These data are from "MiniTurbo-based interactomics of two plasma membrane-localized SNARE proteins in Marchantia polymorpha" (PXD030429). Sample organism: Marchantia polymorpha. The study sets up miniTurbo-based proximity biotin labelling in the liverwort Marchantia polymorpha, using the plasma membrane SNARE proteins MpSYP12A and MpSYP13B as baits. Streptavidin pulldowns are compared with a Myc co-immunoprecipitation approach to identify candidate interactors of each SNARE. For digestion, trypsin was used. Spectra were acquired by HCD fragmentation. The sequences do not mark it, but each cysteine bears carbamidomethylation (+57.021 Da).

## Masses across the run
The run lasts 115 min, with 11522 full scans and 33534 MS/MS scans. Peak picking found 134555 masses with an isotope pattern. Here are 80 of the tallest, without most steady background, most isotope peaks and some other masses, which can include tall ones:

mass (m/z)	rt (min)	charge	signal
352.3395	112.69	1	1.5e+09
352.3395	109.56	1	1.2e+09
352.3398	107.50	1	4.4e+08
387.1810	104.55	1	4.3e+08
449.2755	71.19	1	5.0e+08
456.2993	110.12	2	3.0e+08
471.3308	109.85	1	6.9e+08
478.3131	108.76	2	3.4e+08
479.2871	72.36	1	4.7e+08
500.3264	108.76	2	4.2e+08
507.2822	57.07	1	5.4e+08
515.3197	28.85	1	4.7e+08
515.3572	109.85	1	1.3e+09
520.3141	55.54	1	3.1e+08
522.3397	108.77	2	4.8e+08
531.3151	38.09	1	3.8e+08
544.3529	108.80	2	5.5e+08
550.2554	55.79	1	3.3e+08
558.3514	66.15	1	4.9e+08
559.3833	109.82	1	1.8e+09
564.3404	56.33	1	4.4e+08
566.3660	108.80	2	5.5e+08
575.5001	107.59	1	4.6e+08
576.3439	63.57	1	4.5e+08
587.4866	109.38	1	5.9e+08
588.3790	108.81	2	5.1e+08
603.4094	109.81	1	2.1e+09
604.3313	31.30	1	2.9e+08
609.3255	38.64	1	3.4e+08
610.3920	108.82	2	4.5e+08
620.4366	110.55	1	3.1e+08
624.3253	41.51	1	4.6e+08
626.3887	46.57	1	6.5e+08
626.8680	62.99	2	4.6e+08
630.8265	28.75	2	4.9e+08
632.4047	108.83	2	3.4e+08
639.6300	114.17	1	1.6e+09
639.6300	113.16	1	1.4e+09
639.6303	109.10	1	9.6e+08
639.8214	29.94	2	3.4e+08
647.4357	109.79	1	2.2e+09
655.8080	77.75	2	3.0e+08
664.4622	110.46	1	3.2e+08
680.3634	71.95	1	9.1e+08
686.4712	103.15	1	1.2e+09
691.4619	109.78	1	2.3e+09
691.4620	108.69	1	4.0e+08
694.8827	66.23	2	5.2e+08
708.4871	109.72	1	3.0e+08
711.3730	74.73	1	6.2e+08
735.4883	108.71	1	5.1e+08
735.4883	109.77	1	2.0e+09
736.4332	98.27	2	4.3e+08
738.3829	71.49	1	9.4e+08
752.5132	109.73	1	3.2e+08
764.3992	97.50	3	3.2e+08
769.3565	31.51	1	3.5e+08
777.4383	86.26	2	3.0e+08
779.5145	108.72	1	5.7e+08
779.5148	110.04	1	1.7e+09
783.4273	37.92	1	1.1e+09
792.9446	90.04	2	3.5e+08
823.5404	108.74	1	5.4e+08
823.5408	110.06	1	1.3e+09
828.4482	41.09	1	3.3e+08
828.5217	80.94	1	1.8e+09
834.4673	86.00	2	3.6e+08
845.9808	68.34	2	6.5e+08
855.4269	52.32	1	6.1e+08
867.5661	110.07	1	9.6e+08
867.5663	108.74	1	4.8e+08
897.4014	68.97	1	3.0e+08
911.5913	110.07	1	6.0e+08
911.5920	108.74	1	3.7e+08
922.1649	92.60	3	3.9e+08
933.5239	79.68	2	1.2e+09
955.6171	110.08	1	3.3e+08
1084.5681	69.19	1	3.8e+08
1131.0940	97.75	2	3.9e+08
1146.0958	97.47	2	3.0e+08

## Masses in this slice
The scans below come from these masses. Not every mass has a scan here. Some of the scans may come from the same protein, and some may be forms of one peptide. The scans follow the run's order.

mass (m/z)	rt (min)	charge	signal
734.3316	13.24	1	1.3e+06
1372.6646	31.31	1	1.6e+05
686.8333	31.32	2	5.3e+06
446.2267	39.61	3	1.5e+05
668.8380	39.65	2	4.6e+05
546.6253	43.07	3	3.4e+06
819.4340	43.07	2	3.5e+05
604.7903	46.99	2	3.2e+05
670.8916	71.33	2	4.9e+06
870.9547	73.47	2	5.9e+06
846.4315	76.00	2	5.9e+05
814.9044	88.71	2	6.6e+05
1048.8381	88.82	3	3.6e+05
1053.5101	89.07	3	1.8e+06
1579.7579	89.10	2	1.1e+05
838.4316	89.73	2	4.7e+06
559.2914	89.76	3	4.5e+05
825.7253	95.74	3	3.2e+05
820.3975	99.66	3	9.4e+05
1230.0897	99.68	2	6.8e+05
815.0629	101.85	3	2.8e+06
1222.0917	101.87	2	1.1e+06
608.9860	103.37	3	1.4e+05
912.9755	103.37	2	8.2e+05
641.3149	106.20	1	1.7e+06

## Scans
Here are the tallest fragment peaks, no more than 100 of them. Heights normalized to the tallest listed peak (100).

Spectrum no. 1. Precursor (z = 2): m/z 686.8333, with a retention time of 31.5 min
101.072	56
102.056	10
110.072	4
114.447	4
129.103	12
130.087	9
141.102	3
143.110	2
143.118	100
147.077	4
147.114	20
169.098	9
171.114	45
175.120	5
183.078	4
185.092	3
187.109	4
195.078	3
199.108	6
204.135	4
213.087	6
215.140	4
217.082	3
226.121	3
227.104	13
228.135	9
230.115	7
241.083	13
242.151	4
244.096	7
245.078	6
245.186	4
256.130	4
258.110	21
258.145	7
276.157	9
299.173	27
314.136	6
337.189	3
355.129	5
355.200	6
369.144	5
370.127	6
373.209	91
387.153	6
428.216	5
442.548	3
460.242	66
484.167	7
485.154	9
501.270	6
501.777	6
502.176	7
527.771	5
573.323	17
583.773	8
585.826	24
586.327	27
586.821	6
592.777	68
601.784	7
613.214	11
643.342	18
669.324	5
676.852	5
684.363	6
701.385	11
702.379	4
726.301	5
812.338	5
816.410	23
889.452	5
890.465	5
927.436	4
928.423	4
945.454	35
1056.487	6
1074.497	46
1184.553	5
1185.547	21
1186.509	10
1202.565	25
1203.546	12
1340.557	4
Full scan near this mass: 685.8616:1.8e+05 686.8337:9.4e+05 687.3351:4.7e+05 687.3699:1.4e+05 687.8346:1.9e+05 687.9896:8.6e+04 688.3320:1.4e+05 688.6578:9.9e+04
Proposed peptides:
- AVQEEDQLSPEK | 99%
From: MPN domain-containing protein (AXG93_4142s1060, A0A176WMZ9)
Peak annotations: y1 +K at 147.114; y2 +E at 276.157; y3 +P at 373.209; y4 +S at 460.242; y5 +L at 573.323; y6 +Q at 701.385; y7 +D at 816.410; y8 +E at 945.454; y9 +E at 1074.497; y10 +Q at 1202.565; y10 2+ at 601.784; b2 +AV at 171.114; b3 +Q at 299.173; b4 +E at 428.216; y1-H2O at 129.103; y1-NH3 at 130.087; y2-H2O at 258.145; y3-H2O at 355.200; y6-NH3 at 684.363; y8-H2O at 927.436; y8-NH3 at 928.423; y9-H2O at 1056.487; y10-H2O at 1184.553; y10-H2O 2+ at 592.777; a2 at 143.118; internal SP at 185.092; internal PE-CO at 199.108; internal ED-CO at 217.082; internal PE at 227.104; internal VQ at 228.135; internal QE-CO at 230.115; internal QL at 242.151; internal DQ at 244.096; internal ED at 245.078; internal QE at 258.110; internal SPE at 314.136; internal QEE-H2O at 369.144; internal QEE at 387.153; internal QEED at 502.176; immonium Q at 101.072; immonium E at 102.056

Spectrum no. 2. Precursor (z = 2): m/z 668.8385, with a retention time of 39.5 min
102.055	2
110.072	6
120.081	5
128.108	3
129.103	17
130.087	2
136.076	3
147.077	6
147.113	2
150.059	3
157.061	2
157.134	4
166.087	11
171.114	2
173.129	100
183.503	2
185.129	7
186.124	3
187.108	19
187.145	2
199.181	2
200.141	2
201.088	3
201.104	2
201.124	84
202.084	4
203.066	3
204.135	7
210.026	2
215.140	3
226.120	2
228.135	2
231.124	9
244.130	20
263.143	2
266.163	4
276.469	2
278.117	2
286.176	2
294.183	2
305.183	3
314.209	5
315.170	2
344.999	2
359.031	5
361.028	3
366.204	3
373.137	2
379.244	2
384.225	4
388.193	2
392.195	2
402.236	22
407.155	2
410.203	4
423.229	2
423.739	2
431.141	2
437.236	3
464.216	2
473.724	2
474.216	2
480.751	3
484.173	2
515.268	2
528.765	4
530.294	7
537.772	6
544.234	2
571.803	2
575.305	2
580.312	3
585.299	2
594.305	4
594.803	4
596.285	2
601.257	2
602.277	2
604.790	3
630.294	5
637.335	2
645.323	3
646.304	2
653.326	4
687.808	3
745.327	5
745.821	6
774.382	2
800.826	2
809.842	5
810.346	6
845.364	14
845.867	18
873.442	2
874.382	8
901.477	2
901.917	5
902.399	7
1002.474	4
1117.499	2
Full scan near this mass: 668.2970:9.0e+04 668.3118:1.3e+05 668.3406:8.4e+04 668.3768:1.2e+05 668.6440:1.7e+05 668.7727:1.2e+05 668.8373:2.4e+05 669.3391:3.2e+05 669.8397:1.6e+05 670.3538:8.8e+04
Proposed peptides:
- KHLEEHVSNLM | 85%
From: MPN domain-containing protein (AXG93_4142s1060, A0A176WMZ9)
Peak annotations: y1 +M at 150.059; y2 +L at 263.143; y4 +SN at 464.216; y10 2+ at 604.790; b2 +KH at 266.163; b3 +L at 379.244; b5 +EE at 637.335; b6 +H at 774.382; b7 +V at 873.442; b7 2+ at 437.236; b8 2+ +S at 480.751; b9 2+ +N at 537.772; b10 2+ +L at 594.305; y10-NH3 2+ at 596.285; b9-H2O 2+ at 528.765; b10-H2O 2+ at 585.299; immonium E at 102.055; immonium H at 110.072; b10 2+ iso1 at 594.803

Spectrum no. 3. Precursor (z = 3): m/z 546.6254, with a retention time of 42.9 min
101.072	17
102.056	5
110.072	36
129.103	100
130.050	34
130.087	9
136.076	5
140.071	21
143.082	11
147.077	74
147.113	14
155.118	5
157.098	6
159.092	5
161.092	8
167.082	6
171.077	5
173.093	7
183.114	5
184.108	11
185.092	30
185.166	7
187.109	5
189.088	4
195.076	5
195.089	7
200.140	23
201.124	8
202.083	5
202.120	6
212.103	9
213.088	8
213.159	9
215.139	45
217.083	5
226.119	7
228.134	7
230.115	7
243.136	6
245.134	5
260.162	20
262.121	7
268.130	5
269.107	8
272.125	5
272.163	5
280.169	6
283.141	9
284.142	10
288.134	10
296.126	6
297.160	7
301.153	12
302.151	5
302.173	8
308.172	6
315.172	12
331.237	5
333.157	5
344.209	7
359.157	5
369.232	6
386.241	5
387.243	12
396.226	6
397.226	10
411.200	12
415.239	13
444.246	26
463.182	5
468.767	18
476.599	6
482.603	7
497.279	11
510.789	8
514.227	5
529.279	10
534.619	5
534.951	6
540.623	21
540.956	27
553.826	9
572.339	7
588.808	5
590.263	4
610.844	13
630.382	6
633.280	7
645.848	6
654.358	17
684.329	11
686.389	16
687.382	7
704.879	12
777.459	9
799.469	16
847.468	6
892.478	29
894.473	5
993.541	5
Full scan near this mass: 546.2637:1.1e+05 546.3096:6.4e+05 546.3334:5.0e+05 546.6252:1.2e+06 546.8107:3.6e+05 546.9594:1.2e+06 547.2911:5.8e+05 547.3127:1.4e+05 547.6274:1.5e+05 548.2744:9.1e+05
Proposed peptides:
- QTTSNLGHLNKPSIQ | 99%
From: MPN domain-containing protein (AXG93_4142s1060, A0A176WMZ9)
Peak annotations: y1 +Q at 147.077; y2 +I at 260.162; y4 +PS at 444.246; y5 +K at 572.339; y6 +N at 686.389; y7 +L at 799.469; y8 2+ +H at 468.767; y9 +G at 993.541; y9 2+ at 497.279; y10 2+ +L at 553.826; y11 2+ +N at 610.844; y12 2+ +S at 654.358; y13 2+ +T at 704.879; b2 +QT at 230.115; y1-NH3 at 130.050; y2-NH3 at 243.136; y12-NH3 2+ at 645.848; b2-H2O at 212.103; b2-NH3 at 213.088; b5-H2O at 514.227; b7-H2O at 684.329; b8-H2O 2+ at 411.200; b11-H2O 2+ at 588.808; a1 at 101.072; a2 at 202.120; precursor-H2O 3+ at 540.623; precursor-NH3 3+ at 540.956; internal LGH at 308.172; immonium H at 110.072

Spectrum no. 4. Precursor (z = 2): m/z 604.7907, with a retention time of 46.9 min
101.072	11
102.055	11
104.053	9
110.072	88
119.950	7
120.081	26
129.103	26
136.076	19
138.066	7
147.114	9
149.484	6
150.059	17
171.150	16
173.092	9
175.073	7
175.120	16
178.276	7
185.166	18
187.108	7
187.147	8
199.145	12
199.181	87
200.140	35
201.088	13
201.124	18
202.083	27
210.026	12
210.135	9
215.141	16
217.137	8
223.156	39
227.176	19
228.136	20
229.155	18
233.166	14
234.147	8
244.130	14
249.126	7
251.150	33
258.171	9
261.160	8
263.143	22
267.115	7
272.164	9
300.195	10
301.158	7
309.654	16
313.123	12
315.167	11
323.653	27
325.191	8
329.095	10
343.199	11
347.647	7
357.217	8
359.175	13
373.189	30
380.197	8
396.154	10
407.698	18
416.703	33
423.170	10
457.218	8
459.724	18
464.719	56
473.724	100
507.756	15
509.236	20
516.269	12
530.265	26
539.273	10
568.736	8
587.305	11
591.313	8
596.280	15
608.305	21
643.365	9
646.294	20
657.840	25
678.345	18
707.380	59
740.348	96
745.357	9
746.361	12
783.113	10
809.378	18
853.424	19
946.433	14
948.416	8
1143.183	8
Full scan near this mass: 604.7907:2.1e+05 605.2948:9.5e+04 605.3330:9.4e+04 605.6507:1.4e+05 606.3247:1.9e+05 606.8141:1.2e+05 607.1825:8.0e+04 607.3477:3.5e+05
Against scan 2, the neutral mass is about 128.10 Da lighter. Recurring here: that scan's y1 and y2. Moved by the same mass, divided by the ion's charge: that scan's b3 to 251.150 (b2 here), b5 to 509.236 (b4 here), b6 to 646.294 (b5 here), b7 to 745.357 (b6 here), b7 2+ to 373.189 (b6 2+ here).
Proposed peptides:
- HLEEHVSNLM | 99%
From: MPN domain-containing protein (AXG93_4142s1060, A0A176WMZ9)
Peak annotations: y1 +M at 150.059; y2 +L at 263.143; b2 +HL at 251.150; b3 +E at 380.197; b4 +E at 509.236; b5 +H at 646.294; b5 2+ at 323.653; b6 +V at 745.357; b6 2+ at 373.189; b7 2+ +S at 416.703; b8 +N at 946.433; b8 2+ at 473.724; b9 2+ +L at 530.265; y3-H2O at 359.175; b7-H2O 2+ at 407.698; b8-H2O 2+ at 464.719; a2 at 223.156; precursor-NH3 2+ at 596.280; internal SNL at 315.167; internal EEH at 396.154; immonium E at 102.055; immonium M at 104.053; immonium H at 110.072

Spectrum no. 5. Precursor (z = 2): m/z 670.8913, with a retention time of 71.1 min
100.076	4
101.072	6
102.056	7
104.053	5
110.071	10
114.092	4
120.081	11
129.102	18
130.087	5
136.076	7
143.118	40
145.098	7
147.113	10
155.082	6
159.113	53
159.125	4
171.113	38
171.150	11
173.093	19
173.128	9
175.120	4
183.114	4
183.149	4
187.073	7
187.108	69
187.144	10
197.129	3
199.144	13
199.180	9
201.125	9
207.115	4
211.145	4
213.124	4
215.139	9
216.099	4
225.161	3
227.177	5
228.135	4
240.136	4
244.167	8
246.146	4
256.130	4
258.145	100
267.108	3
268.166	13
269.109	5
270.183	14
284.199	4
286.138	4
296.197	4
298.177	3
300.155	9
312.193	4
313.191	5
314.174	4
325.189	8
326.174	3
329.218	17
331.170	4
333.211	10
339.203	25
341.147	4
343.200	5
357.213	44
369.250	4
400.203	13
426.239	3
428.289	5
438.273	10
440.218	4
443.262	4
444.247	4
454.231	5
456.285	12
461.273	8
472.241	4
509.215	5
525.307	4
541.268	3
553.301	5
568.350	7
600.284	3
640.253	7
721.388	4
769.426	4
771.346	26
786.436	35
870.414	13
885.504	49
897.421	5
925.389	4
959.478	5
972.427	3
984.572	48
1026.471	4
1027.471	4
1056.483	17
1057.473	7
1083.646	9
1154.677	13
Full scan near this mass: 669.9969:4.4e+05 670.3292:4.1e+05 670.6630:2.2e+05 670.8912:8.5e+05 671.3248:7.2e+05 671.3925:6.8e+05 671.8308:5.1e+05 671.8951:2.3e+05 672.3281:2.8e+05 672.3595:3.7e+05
Proposed peptides:
- SVAVVVDPIQSVK | 99%
From: MPN domain-containing protein (AXG93_4142s1060, A0A176WMZ9)
Peak annotations: y1 +K at 147.113; y3 +SV at 333.211; y4 +Q at 461.273; y7 +DPI at 786.436; y8 +V at 885.504; y9 +V at 984.572; y10 +V at 1083.646; y11 +A at 1154.677; b2 +SV at 187.108; b3 +A at 258.145; b4 +V at 357.213; b5 +V at 456.285; y1-H2O at 129.102; y1-NH3 at 130.087; y4-H2O at 443.262; y4-NH3 at 444.247; b3-H2O at 240.136; b4-H2O at 339.203; b5-H2O at 438.273; a2 at 159.113; a4 at 329.218; a5 at 428.289; internal VA-CO at 143.118; internal VA at 171.113; internal VV-CO at 171.150; internal PI-CO at 183.149; internal VV at 199.144; internal PI at 211.145; internal QS at 216.099; internal VAV at 270.183; internal VVD at 314.174; internal DPI at 326.174; internal VAVV at 369.250; internal DPIQ at 454.231; internal PIQSV at 525.307; immonium Q at 101.072

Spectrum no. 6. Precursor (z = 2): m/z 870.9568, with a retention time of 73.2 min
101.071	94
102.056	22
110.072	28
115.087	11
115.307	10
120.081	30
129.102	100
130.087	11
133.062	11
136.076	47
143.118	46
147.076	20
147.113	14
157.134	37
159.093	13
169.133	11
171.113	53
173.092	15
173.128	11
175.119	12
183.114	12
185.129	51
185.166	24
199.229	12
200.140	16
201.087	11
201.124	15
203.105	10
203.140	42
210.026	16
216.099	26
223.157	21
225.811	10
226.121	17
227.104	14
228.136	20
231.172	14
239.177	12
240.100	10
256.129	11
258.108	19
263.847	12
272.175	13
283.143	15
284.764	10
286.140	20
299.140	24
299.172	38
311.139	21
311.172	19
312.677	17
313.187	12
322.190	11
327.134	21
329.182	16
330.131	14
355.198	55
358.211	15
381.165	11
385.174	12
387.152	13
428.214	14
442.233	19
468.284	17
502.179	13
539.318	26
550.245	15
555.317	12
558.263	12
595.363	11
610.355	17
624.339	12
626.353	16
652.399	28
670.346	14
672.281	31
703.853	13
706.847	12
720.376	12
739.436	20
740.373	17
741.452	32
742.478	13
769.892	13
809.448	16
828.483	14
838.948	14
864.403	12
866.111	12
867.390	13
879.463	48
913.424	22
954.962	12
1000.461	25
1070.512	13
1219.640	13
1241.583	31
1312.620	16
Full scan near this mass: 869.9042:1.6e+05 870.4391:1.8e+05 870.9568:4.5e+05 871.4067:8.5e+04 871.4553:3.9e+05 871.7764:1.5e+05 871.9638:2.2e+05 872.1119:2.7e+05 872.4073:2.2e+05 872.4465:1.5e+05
Compared with scan 1, the neutral mass is about 368.25 Da heavier. Recurring here: scan 1's b2, b3 and b4. Shifted by that mass: scan 1's y3 to 741.452 (y7 here), y4 to 828.483 (y8 here).
Proposed peptides:
- AVQEEDQLSPEKLAIA | 80%
From: MPN domain-containing protein (AXG93_4142s1060, A0A176WMZ9), if the peptide is right
Peak annotations: y2 +IA at 203.140; y7 at 741.452; y8 +S at 828.483; b2 +AV at 171.113; b3 +Q at 299.172; b4 +E at 428.214; b6 +ED at 672.281; b8 +QL at 913.424; b9 +S at 1000.461; b14 2+ at 769.892; y2-H2O at 185.129; a2 at 143.118; immonium Q at 101.071; immonium E at 102.056

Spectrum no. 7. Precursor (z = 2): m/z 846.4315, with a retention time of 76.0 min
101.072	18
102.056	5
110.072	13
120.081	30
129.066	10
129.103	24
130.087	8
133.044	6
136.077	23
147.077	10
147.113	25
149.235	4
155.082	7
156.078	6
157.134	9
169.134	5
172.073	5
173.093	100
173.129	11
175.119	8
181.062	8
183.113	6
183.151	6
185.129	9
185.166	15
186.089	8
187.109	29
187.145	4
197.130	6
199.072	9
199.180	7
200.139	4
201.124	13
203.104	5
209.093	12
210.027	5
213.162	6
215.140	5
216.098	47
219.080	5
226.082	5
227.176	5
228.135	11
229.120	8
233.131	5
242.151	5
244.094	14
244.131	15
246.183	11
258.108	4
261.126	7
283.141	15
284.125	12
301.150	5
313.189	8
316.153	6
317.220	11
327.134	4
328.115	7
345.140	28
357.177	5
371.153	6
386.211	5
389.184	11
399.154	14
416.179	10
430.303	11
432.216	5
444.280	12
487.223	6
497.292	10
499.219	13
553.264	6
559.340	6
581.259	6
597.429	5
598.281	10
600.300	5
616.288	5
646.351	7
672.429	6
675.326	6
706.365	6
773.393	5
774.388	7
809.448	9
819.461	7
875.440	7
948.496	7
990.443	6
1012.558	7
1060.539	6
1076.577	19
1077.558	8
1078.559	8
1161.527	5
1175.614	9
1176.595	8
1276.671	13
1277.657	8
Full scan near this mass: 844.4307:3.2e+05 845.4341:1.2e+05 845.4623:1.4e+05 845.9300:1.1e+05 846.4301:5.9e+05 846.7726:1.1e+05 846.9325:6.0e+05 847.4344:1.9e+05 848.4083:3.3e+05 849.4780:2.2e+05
Proposed peptides:
- TNEATVQEM(ox)LELAVK | 99%
From: a variant or close relative of MPN domain-containing protein (AXG93_4142s1060, A0A176WMZ9)
Peak annotations: y1 +K at 147.113; y2 +V at 246.183; y3 +A at 317.220; y4 +L at 430.303; y5 +E at 559.340; y6 +L at 672.429; y7 +M(ox) at 819.461; y8 +E at 948.496; y9 +Q at 1076.577; y10 +V at 1175.614; y11 +T at 1276.671; b2 +TN at 216.098; b3 +E at 345.140; b4 +A at 416.179; b6 +TV at 616.288; y1-H2O at 129.103; y1-NH3 at 130.087; b2-NH3 at 199.072; b3-H2O at 327.134; b3-NH3 at 328.115; b4-NH3 at 399.154; b5-H2O at 499.219; b6-H2O at 598.281; internal VQE at 357.177; immonium Q at 101.072; immonium E at 102.056

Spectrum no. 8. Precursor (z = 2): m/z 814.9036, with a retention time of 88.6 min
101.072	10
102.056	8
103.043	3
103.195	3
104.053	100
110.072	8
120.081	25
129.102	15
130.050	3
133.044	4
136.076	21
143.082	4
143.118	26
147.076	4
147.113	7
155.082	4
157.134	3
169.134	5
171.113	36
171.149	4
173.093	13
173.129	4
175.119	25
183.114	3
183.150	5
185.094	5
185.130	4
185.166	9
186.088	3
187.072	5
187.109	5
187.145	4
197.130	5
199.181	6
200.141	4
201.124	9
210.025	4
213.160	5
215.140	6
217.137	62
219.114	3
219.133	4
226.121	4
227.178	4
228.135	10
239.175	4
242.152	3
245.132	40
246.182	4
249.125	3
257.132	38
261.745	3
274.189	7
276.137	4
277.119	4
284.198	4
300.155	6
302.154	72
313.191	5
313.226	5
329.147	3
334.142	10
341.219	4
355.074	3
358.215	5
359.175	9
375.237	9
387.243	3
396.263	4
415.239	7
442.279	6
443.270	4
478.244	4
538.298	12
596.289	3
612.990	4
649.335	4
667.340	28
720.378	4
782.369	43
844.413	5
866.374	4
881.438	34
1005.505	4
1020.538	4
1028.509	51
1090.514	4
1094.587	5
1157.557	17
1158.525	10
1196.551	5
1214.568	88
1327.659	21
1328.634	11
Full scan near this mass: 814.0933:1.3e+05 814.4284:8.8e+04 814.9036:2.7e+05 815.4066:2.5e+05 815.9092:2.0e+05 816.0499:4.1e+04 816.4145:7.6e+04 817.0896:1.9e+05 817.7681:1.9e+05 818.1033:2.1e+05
Proposed peptides:
- GLMLGEFVDEYTVR | 99%
From: MPN domain-containing protein (AXG93_4142s1060, A0A176WMZ9)
Peak annotations: y1 +R at 175.119; y2 +V at 274.189; y3 +T at 375.237; y4 +Y at 538.298; y5 +E at 667.340; y6 +D at 782.369; y7 +V at 881.438; y8 +F at 1028.509; y9 +E at 1157.557; y10 +G at 1214.568; y11 +L at 1327.659; b2 +GL at 171.113; b3 +M at 302.154; b4 +L at 415.239; y5-H2O at 649.335; y10-H2O at 1196.551; a2 at 143.118; a4 at 387.243; internal TV-CO at 173.129; internal TV-H2O at 183.114; internal GE at 187.072; internal TV at 201.124; internal LM-CO at 217.137; internal LM at 245.132; internal EF-CO at 249.125; internal EF at 277.119; internal LGE at 300.155; internal GEF at 334.142; internal LML at 358.215; immonium E at 102.056; immonium M at 104.053; immonium F at 120.081; immonium Y at 136.076

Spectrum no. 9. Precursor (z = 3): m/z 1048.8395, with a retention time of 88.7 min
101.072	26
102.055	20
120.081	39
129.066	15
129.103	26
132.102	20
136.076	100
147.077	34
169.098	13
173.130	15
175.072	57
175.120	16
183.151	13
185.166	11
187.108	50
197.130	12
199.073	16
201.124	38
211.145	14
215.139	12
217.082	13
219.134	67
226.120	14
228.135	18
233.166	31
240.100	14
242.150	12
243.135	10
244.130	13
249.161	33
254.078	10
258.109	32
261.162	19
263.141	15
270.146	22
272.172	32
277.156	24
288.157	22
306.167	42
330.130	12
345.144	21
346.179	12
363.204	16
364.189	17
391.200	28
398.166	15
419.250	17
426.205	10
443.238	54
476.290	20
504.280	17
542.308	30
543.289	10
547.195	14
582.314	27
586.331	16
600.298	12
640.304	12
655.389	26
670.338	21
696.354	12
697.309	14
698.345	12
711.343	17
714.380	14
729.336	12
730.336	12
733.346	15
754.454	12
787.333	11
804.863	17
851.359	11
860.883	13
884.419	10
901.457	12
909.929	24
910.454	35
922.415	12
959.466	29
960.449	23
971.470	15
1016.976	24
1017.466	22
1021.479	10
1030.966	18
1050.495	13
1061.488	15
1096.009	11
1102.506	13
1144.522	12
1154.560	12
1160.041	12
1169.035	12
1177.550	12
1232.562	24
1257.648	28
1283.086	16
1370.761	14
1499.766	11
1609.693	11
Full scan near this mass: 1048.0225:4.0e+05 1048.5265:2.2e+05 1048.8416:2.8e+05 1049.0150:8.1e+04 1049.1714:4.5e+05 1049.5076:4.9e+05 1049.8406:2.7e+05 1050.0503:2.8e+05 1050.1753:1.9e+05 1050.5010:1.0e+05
Proposed peptides:
- IFSGVGGGGGGMGGPHPDAPLVDSSEQVYISSL | 90%
From: MPN domain-containing protein (AXG93_4142s1060, A0A176WMZ9)
Peak annotations: y1 +L at 132.102; y2 +S at 219.134; y3 +S at 306.167; y4 +I at 419.250; y5 +Y at 582.314; b2 +IF at 261.162; b5 +SGV at 504.280; b19 2+ at 804.863; b21 2+ +PL at 909.929; b22 2+ +V at 959.466; b23 2+ +D at 1016.976; b27 2+ at 1232.562; y2-H2O at 201.124; y3-H2O at 288.157; b6-H2O at 543.289; a2 at 233.166; a5 at 476.290; internal SGV-H2O at 226.120; internal SGV at 244.130; internal YIS at 364.189; internal QVY at 391.200; immonium Q at 101.072; immonium E at 102.055; immonium F at 120.081; immonium Y at 136.076

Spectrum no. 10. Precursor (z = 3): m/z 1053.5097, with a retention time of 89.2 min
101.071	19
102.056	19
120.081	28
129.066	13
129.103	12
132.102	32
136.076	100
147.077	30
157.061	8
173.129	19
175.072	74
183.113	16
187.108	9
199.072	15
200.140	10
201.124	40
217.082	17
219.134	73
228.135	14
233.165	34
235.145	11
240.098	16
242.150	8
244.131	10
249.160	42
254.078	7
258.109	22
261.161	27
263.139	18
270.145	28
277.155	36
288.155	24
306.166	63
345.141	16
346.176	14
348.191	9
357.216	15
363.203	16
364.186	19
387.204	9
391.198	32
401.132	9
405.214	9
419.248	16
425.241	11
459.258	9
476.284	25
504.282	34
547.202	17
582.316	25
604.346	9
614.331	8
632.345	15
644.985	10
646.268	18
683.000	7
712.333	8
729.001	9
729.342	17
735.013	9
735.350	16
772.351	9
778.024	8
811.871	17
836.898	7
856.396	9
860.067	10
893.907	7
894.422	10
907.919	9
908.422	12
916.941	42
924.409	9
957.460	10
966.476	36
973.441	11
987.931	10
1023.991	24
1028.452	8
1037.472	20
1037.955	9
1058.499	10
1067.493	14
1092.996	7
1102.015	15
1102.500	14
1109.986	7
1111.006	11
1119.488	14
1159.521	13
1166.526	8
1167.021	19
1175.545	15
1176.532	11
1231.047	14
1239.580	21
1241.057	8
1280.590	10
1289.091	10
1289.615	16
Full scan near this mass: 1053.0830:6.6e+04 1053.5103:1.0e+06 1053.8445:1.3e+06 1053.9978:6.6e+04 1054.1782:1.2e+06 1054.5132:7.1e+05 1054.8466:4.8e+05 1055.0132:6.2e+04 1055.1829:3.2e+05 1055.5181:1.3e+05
Proposed peptides:
- IFSGVGAGGGGMGGPHPDAPLVDSSEQVYISSL | 99%
From: a variant or close relative of MPN domain-containing protein (AXG93_4142s1060, A0A176WMZ9)
Peak annotations: y1 +L at 132.102; y2 +S at 219.134; y3 +S at 306.166; y4 +I at 419.248; y5 +Y at 582.316; b2 +IF at 261.161; b3 +S at 348.191; b4 +G at 405.214; b5 +V at 504.282; b7 +GA at 632.345; b19 2+ at 811.871; b21 2+ +PL at 916.941; b22 2+ +V at 966.476; b23 2+ +D at 1023.991; b24 2+ +S at 1067.493; b25 2+ +S at 1111.006; b26 2+ +E at 1175.545; b27 2+ +Q at 1239.580; b28 2+ +V at 1289.091; y2-H2O at 201.124; y3-H2O at 288.155; b4-H2O at 387.204; b7-H2O at 614.331; b12-H2O at 973.441; b21-H2O 2+ at 907.919; b22-H2O 2+ at 957.460; b24-H2O 2+ at 1058.499; b25-H2O 2+ at 1102.015; b26-H2O 2+ at 1166.526; b27-NH3 2+ at 1231.047; b28-NH3 2+ at 1280.590; a2 at 233.165; a5 at 476.284; a7 at 604.346; internal GA at 129.066; internal SS-CO at 147.077; internal SS-H2O at 157.061; internal SS at 175.072; internal SE-H2O at 199.072; internal QV-CO at 200.140; internal SE at 217.082; internal QV at 228.135; internal VY-CO at 235.145; internal EQ-H2O at 240.098; internal SGV at 244.131; internal YI-CO at 249.160; internal EQ at 258.109; internal VY at 263.139; internal YI at 277.155; internal SEQ at 345.141; internal YIS-H2O at 346.176; internal YIS at 364.186; internal QVY at 391.198; internal PLVD at 425.241; immonium Q at 101.071; immonium E at 102.056; immonium F at 120.081; immonium Y at 136.076; b21-H2O 2+ iso1 at 908.422; b26-H2O 2+ iso1 at 1167.021

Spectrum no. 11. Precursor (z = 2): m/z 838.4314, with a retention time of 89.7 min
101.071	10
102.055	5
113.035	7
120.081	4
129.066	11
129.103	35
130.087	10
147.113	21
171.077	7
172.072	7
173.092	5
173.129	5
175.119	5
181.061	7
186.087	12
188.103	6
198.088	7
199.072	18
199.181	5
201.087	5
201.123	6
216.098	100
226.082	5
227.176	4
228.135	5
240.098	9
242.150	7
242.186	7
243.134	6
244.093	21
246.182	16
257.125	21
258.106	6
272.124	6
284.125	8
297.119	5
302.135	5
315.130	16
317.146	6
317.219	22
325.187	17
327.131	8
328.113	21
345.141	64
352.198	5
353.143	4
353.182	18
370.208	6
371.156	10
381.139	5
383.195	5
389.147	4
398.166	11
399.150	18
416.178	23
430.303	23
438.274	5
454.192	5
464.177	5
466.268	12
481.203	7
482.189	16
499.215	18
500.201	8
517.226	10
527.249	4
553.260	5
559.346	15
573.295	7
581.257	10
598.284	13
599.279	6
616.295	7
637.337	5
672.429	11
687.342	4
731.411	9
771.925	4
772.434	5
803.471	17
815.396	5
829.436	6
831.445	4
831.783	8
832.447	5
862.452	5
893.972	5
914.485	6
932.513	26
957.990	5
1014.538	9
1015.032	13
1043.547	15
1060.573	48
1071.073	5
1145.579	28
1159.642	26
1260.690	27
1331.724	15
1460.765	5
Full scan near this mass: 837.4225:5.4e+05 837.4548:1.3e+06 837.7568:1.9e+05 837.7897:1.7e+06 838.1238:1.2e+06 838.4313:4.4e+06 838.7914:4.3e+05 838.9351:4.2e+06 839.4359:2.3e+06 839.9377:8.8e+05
Against scan 7, the neutral mass is about 16.00 Da lighter. Recurring here: that scan's b4, b6, y1, y2, y3, y4, y5 and y6. Moved by the same mass: scan 7's y7 to 803.471, y8 to 932.513, y9 to 1060.573, y11 to 1260.690.
Proposed peptides:
- TNEATVQEMLELAVK | 99%
From: a variant or close relative of MPN domain-containing protein (AXG93_4142s1060, A0A176WMZ9)
Peak annotations: y1 +K at 147.113; y2 +V at 246.182; y3 +A at 317.219; y4 +L at 430.303; y5 +E at 559.346; y6 +L at 672.429; y7 +M at 803.471; y8 +E at 932.513; y9 +Q at 1060.573; y10 +V at 1159.642; y11 +T at 1260.690; y12 +A at 1331.724; y13 +E at 1460.765; b2 +TN at 216.098; b3 +E at 345.141; b4 +A at 416.178; b5 +T at 517.226; b6 +V at 616.295; y1-H2O at 129.103; y1-NH3 at 130.087; y9-NH3 at 1043.547; b2-H2O at 198.088; b2-NH3 at 199.072; b3-H2O at 327.131; b3-NH3 at 328.113; b4-H2O at 398.166; b4-NH3 at 399.150; b5-H2O at 499.215; b5-NH3 at 500.201; b6-H2O at 598.284; a2 at 188.103; a3 at 317.146; precursor-H2O 2+ at 829.436; internal AT at 173.092; internal TV-CO at 173.129; internal EA at 201.087; internal TV at 201.123; internal NE-H2O at 226.082; internal VQ at 228.135; internal LE at 243.134; internal NE at 244.093; internal EAT-H2O at 284.125; internal NEA-H2O at 297.119; internal EAT at 302.135; internal NEA at 315.130; internal QEM at 389.147; immonium Q at 101.071; immonium E at 102.055

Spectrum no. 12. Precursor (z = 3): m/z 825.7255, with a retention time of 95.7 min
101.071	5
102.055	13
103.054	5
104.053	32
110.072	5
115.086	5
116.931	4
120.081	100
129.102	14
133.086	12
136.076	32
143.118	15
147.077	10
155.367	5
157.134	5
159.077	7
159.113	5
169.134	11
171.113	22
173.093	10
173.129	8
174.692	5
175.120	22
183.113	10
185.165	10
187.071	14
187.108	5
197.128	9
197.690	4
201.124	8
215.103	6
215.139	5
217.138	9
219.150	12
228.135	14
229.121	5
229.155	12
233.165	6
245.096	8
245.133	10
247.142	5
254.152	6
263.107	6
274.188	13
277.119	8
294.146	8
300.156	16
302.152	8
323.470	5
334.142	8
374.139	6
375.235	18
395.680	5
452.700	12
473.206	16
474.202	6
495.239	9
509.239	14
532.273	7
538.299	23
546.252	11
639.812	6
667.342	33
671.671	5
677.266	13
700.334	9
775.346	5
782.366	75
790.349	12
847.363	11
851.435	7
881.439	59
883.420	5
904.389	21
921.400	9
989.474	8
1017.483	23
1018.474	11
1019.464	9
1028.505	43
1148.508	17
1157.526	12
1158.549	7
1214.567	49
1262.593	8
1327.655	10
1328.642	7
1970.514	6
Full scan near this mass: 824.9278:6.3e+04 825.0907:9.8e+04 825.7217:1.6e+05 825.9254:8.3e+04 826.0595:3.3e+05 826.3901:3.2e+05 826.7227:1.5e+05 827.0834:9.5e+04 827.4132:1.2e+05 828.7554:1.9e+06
Compared with scan 8, this peptide measures about 846.36 Da heavier. The peaks in common include scan 8's y3, y4, y5, y6, y7, y8, y10 and y11. Shifted by that mass: that scan's b2 to 1017.483 (b10 here), b3 to 1148.508 (b11 here).
Proposed peptides:
- AGVPM(ox)EVM(ox)GLMLGEFVDEYTVR | 99%
From: MPN domain-containing protein (AXG93_4142s1060, A0A176WMZ9)
Peak annotations: y1 +R at 175.120; y2 +V at 274.188; y3 +T at 375.235; y4 +Y at 538.299; y5 +E at 667.342; y6 +D at 782.366; y7 +V at 881.439; y8 +F at 1028.505; y10 +GE at 1214.567; y11 +L at 1327.655; b3 +AGV at 228.135; b7 at 700.334; b8 +M(ox) at 847.363; b9 +G at 904.389; b10 +L at 1017.483; b11 +M at 1148.508; a2 at 101.071; a10 at 989.474; internal GL-CO at 143.118; internal GE-CO at 159.077; internal VP-CO at 169.134; internal GL at 171.113; internal TV-CO at 173.129; internal TV-H2O at 183.113; internal GE at 187.071; internal VD-CO at 187.108; internal VP at 197.128; internal TV at 201.124; internal VD at 215.103; internal LM-CO at 217.138; internal EV at 229.121; internal PM(ox) at 245.096; internal LM at 245.133; internal GVP at 254.152; internal EF at 277.119; internal LGE at 300.156; internal GLM at 302.152; internal GEF at 334.142; internal PM(ox)E at 374.139; internal VPM(ox)E at 473.206; internal PM(ox)EVM(ox)G at 677.266; immonium E at 102.055; immonium M at 104.053; immonium F at 120.081; immonium Y at 136.076

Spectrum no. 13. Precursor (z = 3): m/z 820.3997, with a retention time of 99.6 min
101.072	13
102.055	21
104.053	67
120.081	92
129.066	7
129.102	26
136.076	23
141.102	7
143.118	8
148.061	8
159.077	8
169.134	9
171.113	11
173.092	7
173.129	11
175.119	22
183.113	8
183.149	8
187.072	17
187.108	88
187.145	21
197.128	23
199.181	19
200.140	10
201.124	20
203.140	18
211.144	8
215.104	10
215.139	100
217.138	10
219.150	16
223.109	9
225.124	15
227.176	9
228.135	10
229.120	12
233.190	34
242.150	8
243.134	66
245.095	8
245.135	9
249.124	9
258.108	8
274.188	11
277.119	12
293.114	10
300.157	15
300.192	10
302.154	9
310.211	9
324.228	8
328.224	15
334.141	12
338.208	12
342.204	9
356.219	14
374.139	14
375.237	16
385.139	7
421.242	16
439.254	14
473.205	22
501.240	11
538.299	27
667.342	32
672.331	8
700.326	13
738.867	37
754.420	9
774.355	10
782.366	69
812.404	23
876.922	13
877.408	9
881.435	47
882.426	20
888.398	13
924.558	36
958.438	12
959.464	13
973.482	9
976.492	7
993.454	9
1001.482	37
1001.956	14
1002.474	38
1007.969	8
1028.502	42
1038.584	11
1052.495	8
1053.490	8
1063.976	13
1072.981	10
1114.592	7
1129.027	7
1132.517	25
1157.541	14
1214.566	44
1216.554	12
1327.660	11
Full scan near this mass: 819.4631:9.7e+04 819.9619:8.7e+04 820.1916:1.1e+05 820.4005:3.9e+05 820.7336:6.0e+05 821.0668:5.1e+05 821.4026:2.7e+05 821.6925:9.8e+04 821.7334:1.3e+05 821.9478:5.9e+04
Relative to scan 12, the neutral mass is about 15.98 Da lighter. The peaks in common include scan 12's y3, y4, y5, y6, y7, y8, y10 and y11. Shifted by that mass: that scan's b9 to 888.398, b11 to 1132.517.
Proposed peptides:
- AGVPM(ox)EVMGLMLGEFVDEYTVR | 75%
- AGVPMEVM(ox)GLMLGEFVDEYTVR | 15%
Too few site-determining ions to place the modification firmly.
From: MPN domain-containing protein (AXG93_4142s1060, A0A176WMZ9)
Peak annotations (best match): y1 +R at 175.119; y2 +V at 274.188; y3 +T at 375.237; y4 +Y at 538.299; y5 +E at 667.342; y6 +D at 782.366; y7 +V at 881.435; y8 +F at 1028.502; y9 +E at 1157.541; y10 +G at 1214.566; y11 +L at 1327.660; b2 +AG at 129.066; b3 +V at 228.135; b7 at 700.326; b9 +MG at 888.398; b10 +L at 1001.482; b11 +M at 1132.517; a2 at 101.072; a3 at 200.140; a10 at 973.482; internal LGE at 300.157; internal MGL at 302.154; internal GEF at 334.141; internal PM(ox)E at 374.139; internal VPM(ox)E at 473.205; immonium E at 102.055; immonium M at 104.053; immonium F at 120.081; immonium Y at 136.076

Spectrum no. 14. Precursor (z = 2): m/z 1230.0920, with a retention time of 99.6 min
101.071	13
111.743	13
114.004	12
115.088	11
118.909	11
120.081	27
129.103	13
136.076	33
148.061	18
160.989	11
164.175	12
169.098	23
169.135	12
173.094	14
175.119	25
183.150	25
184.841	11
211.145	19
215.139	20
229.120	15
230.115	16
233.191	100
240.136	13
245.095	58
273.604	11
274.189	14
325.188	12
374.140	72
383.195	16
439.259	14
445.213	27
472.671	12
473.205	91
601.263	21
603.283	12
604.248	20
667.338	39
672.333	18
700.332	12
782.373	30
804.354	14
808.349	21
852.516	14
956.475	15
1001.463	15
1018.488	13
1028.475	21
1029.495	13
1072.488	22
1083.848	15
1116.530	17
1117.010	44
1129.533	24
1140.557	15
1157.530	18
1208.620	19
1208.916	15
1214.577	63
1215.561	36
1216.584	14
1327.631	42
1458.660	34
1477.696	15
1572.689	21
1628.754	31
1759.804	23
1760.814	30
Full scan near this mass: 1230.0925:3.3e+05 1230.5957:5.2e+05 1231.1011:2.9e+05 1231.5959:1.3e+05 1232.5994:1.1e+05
Against scan 12, the neutral mass is about 15.99 Da lighter. Recurring here: that scan's b7, y1, y2, y5, y6, y10 and y11.
Proposed peptides:
- AGVPM(ox)EVMGLMLGEFVDEYTVR | 98%
From: MPN domain-containing protein (AXG93_4142s1060, A0A176WMZ9)
Peak annotations: y1 +R at 175.119; y2 +V at 274.189; y5 +EYT at 667.338; y6 +D at 782.373; y9 +EFV at 1157.530; y10 +G at 1214.577; y11 +L at 1327.631; y19 2+ at 1116.530; b4 at 325.188; b6 +M(ox)E at 601.263; b7 +V at 700.332; b10 +MGL at 1001.463; a2 at 101.071; a7 at 672.333; internal PM(ox)E at 374.140; internal VPM(ox)E at 473.205; internal PM(ox)EVM at 604.248; immonium F at 120.081; immonium Y at 136.076

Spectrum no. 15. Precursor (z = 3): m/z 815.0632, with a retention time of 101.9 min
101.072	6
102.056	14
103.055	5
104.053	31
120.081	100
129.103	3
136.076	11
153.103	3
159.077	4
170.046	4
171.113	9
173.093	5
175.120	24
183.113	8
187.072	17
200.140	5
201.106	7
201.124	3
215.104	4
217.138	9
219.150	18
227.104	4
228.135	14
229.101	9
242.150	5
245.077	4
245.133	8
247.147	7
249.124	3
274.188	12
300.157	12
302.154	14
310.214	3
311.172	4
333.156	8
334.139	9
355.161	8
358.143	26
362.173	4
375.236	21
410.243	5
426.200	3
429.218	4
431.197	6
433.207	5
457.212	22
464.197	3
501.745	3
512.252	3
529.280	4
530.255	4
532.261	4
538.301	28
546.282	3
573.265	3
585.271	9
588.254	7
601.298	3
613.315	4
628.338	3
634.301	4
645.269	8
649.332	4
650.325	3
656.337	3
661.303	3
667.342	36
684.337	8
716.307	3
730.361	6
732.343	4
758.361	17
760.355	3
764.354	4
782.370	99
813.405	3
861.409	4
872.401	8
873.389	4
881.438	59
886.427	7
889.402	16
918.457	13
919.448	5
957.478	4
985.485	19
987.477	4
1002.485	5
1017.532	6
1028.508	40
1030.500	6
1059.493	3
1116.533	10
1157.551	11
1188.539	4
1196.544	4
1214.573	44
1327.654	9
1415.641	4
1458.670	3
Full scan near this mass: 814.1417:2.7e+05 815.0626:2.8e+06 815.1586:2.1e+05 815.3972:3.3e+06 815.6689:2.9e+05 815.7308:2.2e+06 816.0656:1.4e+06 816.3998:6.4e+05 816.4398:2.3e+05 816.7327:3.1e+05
Relative to scan 14, this peptide measures about 16.00 Da lighter. The peaks in common include that scan's y1, y2, y5, y6, y9, y10 and y11. Shifted by that mass: scan 14's b6 to 585.271, b7 to 684.337.
Proposed peptides:
- AGVPMEVMGLMLGEFVDEYTVR | 99%
From: MPN domain-containing protein (AXG93_4142s1060, A0A176WMZ9)
Peak annotations: y1 +R at 175.120; y2 +V at 274.188; y3 +T at 375.236; y4 +Y at 538.301; y5 +E at 667.342; y6 +D at 782.370; y7 +V at 881.438; y8 +F at 1028.508; y9 +E at 1157.551; y10 +G at 1214.573; y11 +L at 1327.654; b3 +AGV at 228.135; b6 +PME at 585.271; b7 +V at 684.337; b9 +MG at 872.401; b10 +L at 985.485; b11 +M at 1116.533; y5-H2O at 649.332; y6-H2O at 764.354; a2 at 101.072; a3 at 200.140; internal GE-CO at 159.077; internal GL at 171.113; internal TV-H2O at 183.113; internal GE at 187.072; internal PM-CO at 201.106; internal TV at 201.124; internal VD at 215.104; internal LM-CO at 217.138; internal FV-CO at 219.150; internal PM at 229.101; internal DE at 245.077; internal LM at 245.133; internal FV at 247.147; internal LGE at 300.157; internal MGL at 302.154; internal GEF at 334.139; internal PME at 358.143; internal FVD at 362.173; internal MLGE at 431.197; internal GEFV at 433.207; internal VPME at 457.212; internal PMEVM at 588.254; immonium E at 102.056; immonium M at 104.053; immonium F at 120.081; immonium Y at 136.076
Probable second peptide in the scan: GFQMILSGELDSLPEQAFYLVGNIDEATAK, charge 4, m/z 814.91; its peaks: b3 at 333.156; b4 at 464.197; y6 at 634.301; y9 at 918.457

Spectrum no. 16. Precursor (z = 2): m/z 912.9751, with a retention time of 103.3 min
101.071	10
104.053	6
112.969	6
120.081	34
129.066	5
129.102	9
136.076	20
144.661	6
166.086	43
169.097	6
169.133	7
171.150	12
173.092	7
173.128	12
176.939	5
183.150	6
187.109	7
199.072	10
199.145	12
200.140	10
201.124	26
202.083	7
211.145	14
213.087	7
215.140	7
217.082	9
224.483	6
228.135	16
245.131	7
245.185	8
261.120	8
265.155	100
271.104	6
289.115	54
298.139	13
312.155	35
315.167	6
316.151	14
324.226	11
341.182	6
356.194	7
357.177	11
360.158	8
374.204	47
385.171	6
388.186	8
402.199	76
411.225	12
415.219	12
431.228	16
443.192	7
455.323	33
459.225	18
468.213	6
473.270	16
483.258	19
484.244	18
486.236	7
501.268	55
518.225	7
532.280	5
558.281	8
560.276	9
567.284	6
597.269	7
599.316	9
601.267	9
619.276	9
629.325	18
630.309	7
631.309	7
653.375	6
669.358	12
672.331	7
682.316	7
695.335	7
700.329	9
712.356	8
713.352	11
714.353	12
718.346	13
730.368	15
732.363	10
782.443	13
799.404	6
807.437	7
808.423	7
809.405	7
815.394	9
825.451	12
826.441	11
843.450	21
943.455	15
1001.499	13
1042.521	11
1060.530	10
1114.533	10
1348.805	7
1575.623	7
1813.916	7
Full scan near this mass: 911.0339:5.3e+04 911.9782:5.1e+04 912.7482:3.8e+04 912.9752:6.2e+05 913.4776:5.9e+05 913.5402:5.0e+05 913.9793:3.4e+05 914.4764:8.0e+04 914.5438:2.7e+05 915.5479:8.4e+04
Proposed peptides:
- SSNIVQTLGTMLDTVVF | 99%
From: MPN domain-containing protein (AXG93_4142s1060, A0A176WMZ9)
Peak annotations: y1 +F at 166.086; y2 +V at 265.155; b3 +SSN at 289.115; b4 +I at 402.199; b5 +V at 501.268; b6 +Q at 629.325; b7 +T at 730.368; b8 +L at 843.450; b3-H2O at 271.104; b4-NH3 at 385.171; b5-H2O at 483.258; b5-NH3 at 484.244; b7-H2O at 712.356; b7-NH3 at 713.352; b8-H2O at 825.451; a3 at 261.120; a4 at 374.204; a5 at 473.270; internal DTV-H2O at 298.139; internal SNI at 315.167; internal DTV at 316.151; internal MLD at 360.158; internal DTVV at 415.219; immonium Q at 101.071; immonium M at 104.053; immonium F at 120.081

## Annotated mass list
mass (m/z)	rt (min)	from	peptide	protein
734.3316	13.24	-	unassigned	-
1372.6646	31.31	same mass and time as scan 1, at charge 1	AVQEEDQLSPEK	MPN domain-containing protein (A0A176WMZ9)
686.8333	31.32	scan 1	AVQEEDQLSPEK	MPN domain-containing protein (A0A176WMZ9)
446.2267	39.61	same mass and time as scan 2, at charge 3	KHLEEHVSNLM	MPN domain-containing protein (A0A176WMZ9)
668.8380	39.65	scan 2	KHLEEHVSNLM	MPN domain-containing protein (A0A176WMZ9)
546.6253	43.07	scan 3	QTTSNLGHLNKPSIQ	MPN domain-containing protein (A0A176WMZ9)
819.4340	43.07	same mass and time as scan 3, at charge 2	QTTSNLGHLNKPSIQ	MPN domain-containing protein (A0A176WMZ9)
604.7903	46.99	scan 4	HLEEHVSNLM	MPN domain-containing protein (A0A176WMZ9)
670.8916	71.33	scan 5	SVAVVVDPIQSVK	MPN domain-containing protein (A0A176WMZ9)
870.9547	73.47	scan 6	AVQEEDQLSPEKLAIA (uncertain)	MPN domain-containing protein (A0A176WMZ9), if the peptide is right
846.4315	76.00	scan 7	TNEATVQEM(ox)LELAVK	a variant or close relative of MPN domain-containing protein (A0A176WMZ9)
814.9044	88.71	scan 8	GLMLGEFVDEYTVR	MPN domain-containing protein (A0A176WMZ9)
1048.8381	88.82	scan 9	IFSGVGGGGGGMGGPHPDAPLVDSSEQVYISSL	MPN domain-containing protein (A0A176WMZ9)
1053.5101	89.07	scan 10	IFSGVGAGGGGMGGPHPDAPLVDSSEQVYISSL	a variant or close relative of MPN domain-containing protein (A0A176WMZ9)
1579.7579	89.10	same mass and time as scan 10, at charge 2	IFSGVGAGGGGMGGPHPDAPLVDSSEQVYISSL	a variant or close relative of MPN domain-containing protein (A0A176WMZ9)
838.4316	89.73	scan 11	TNEATVQEMLELAVK	a variant or close relative of MPN domain-containing protein (A0A176WMZ9)
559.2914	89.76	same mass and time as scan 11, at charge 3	TNEATVQEMLELAVK	a variant or close relative of MPN domain-containing protein (A0A176WMZ9)
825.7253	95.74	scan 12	AGVPM(ox)EVM(ox)GLMLGEFVDEYTVR	MPN domain-containing protein (A0A176WMZ9)
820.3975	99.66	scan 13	AGVPM(ox)EVMGLMLGEFVDEYTVR (site uncertain)	MPN domain-containing protein (A0A176WMZ9)
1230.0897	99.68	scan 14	AGVPM(ox)EVMGLMLGEFVDEYTVR	MPN domain-containing protein (A0A176WMZ9)
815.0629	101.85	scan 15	AGVPMEVMGLMLGEFVDEYTVR	MPN domain-containing protein (A0A176WMZ9)
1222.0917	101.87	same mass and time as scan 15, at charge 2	AGVPMEVMGLMLGEFVDEYTVR	MPN domain-containing protein (A0A176WMZ9)
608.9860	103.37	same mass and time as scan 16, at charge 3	SSNIVQTLGTMLDTVVF	MPN domain-containing protein (A0A176WMZ9)
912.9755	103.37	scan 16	SSNIVQTLGTMLDTVVF	MPN domain-containing protein (A0A176WMZ9)
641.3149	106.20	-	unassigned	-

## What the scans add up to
- Scans 1, 2, 3, 4, 5, 7, 8, 9, 10, 11, 12, 13, 14, 15 and 16: 11 peptides of MPN domain-containing protein (AXG93_4142s1060, A0A176WMZ9) or of its close relatives. Scan 6 may belong here too.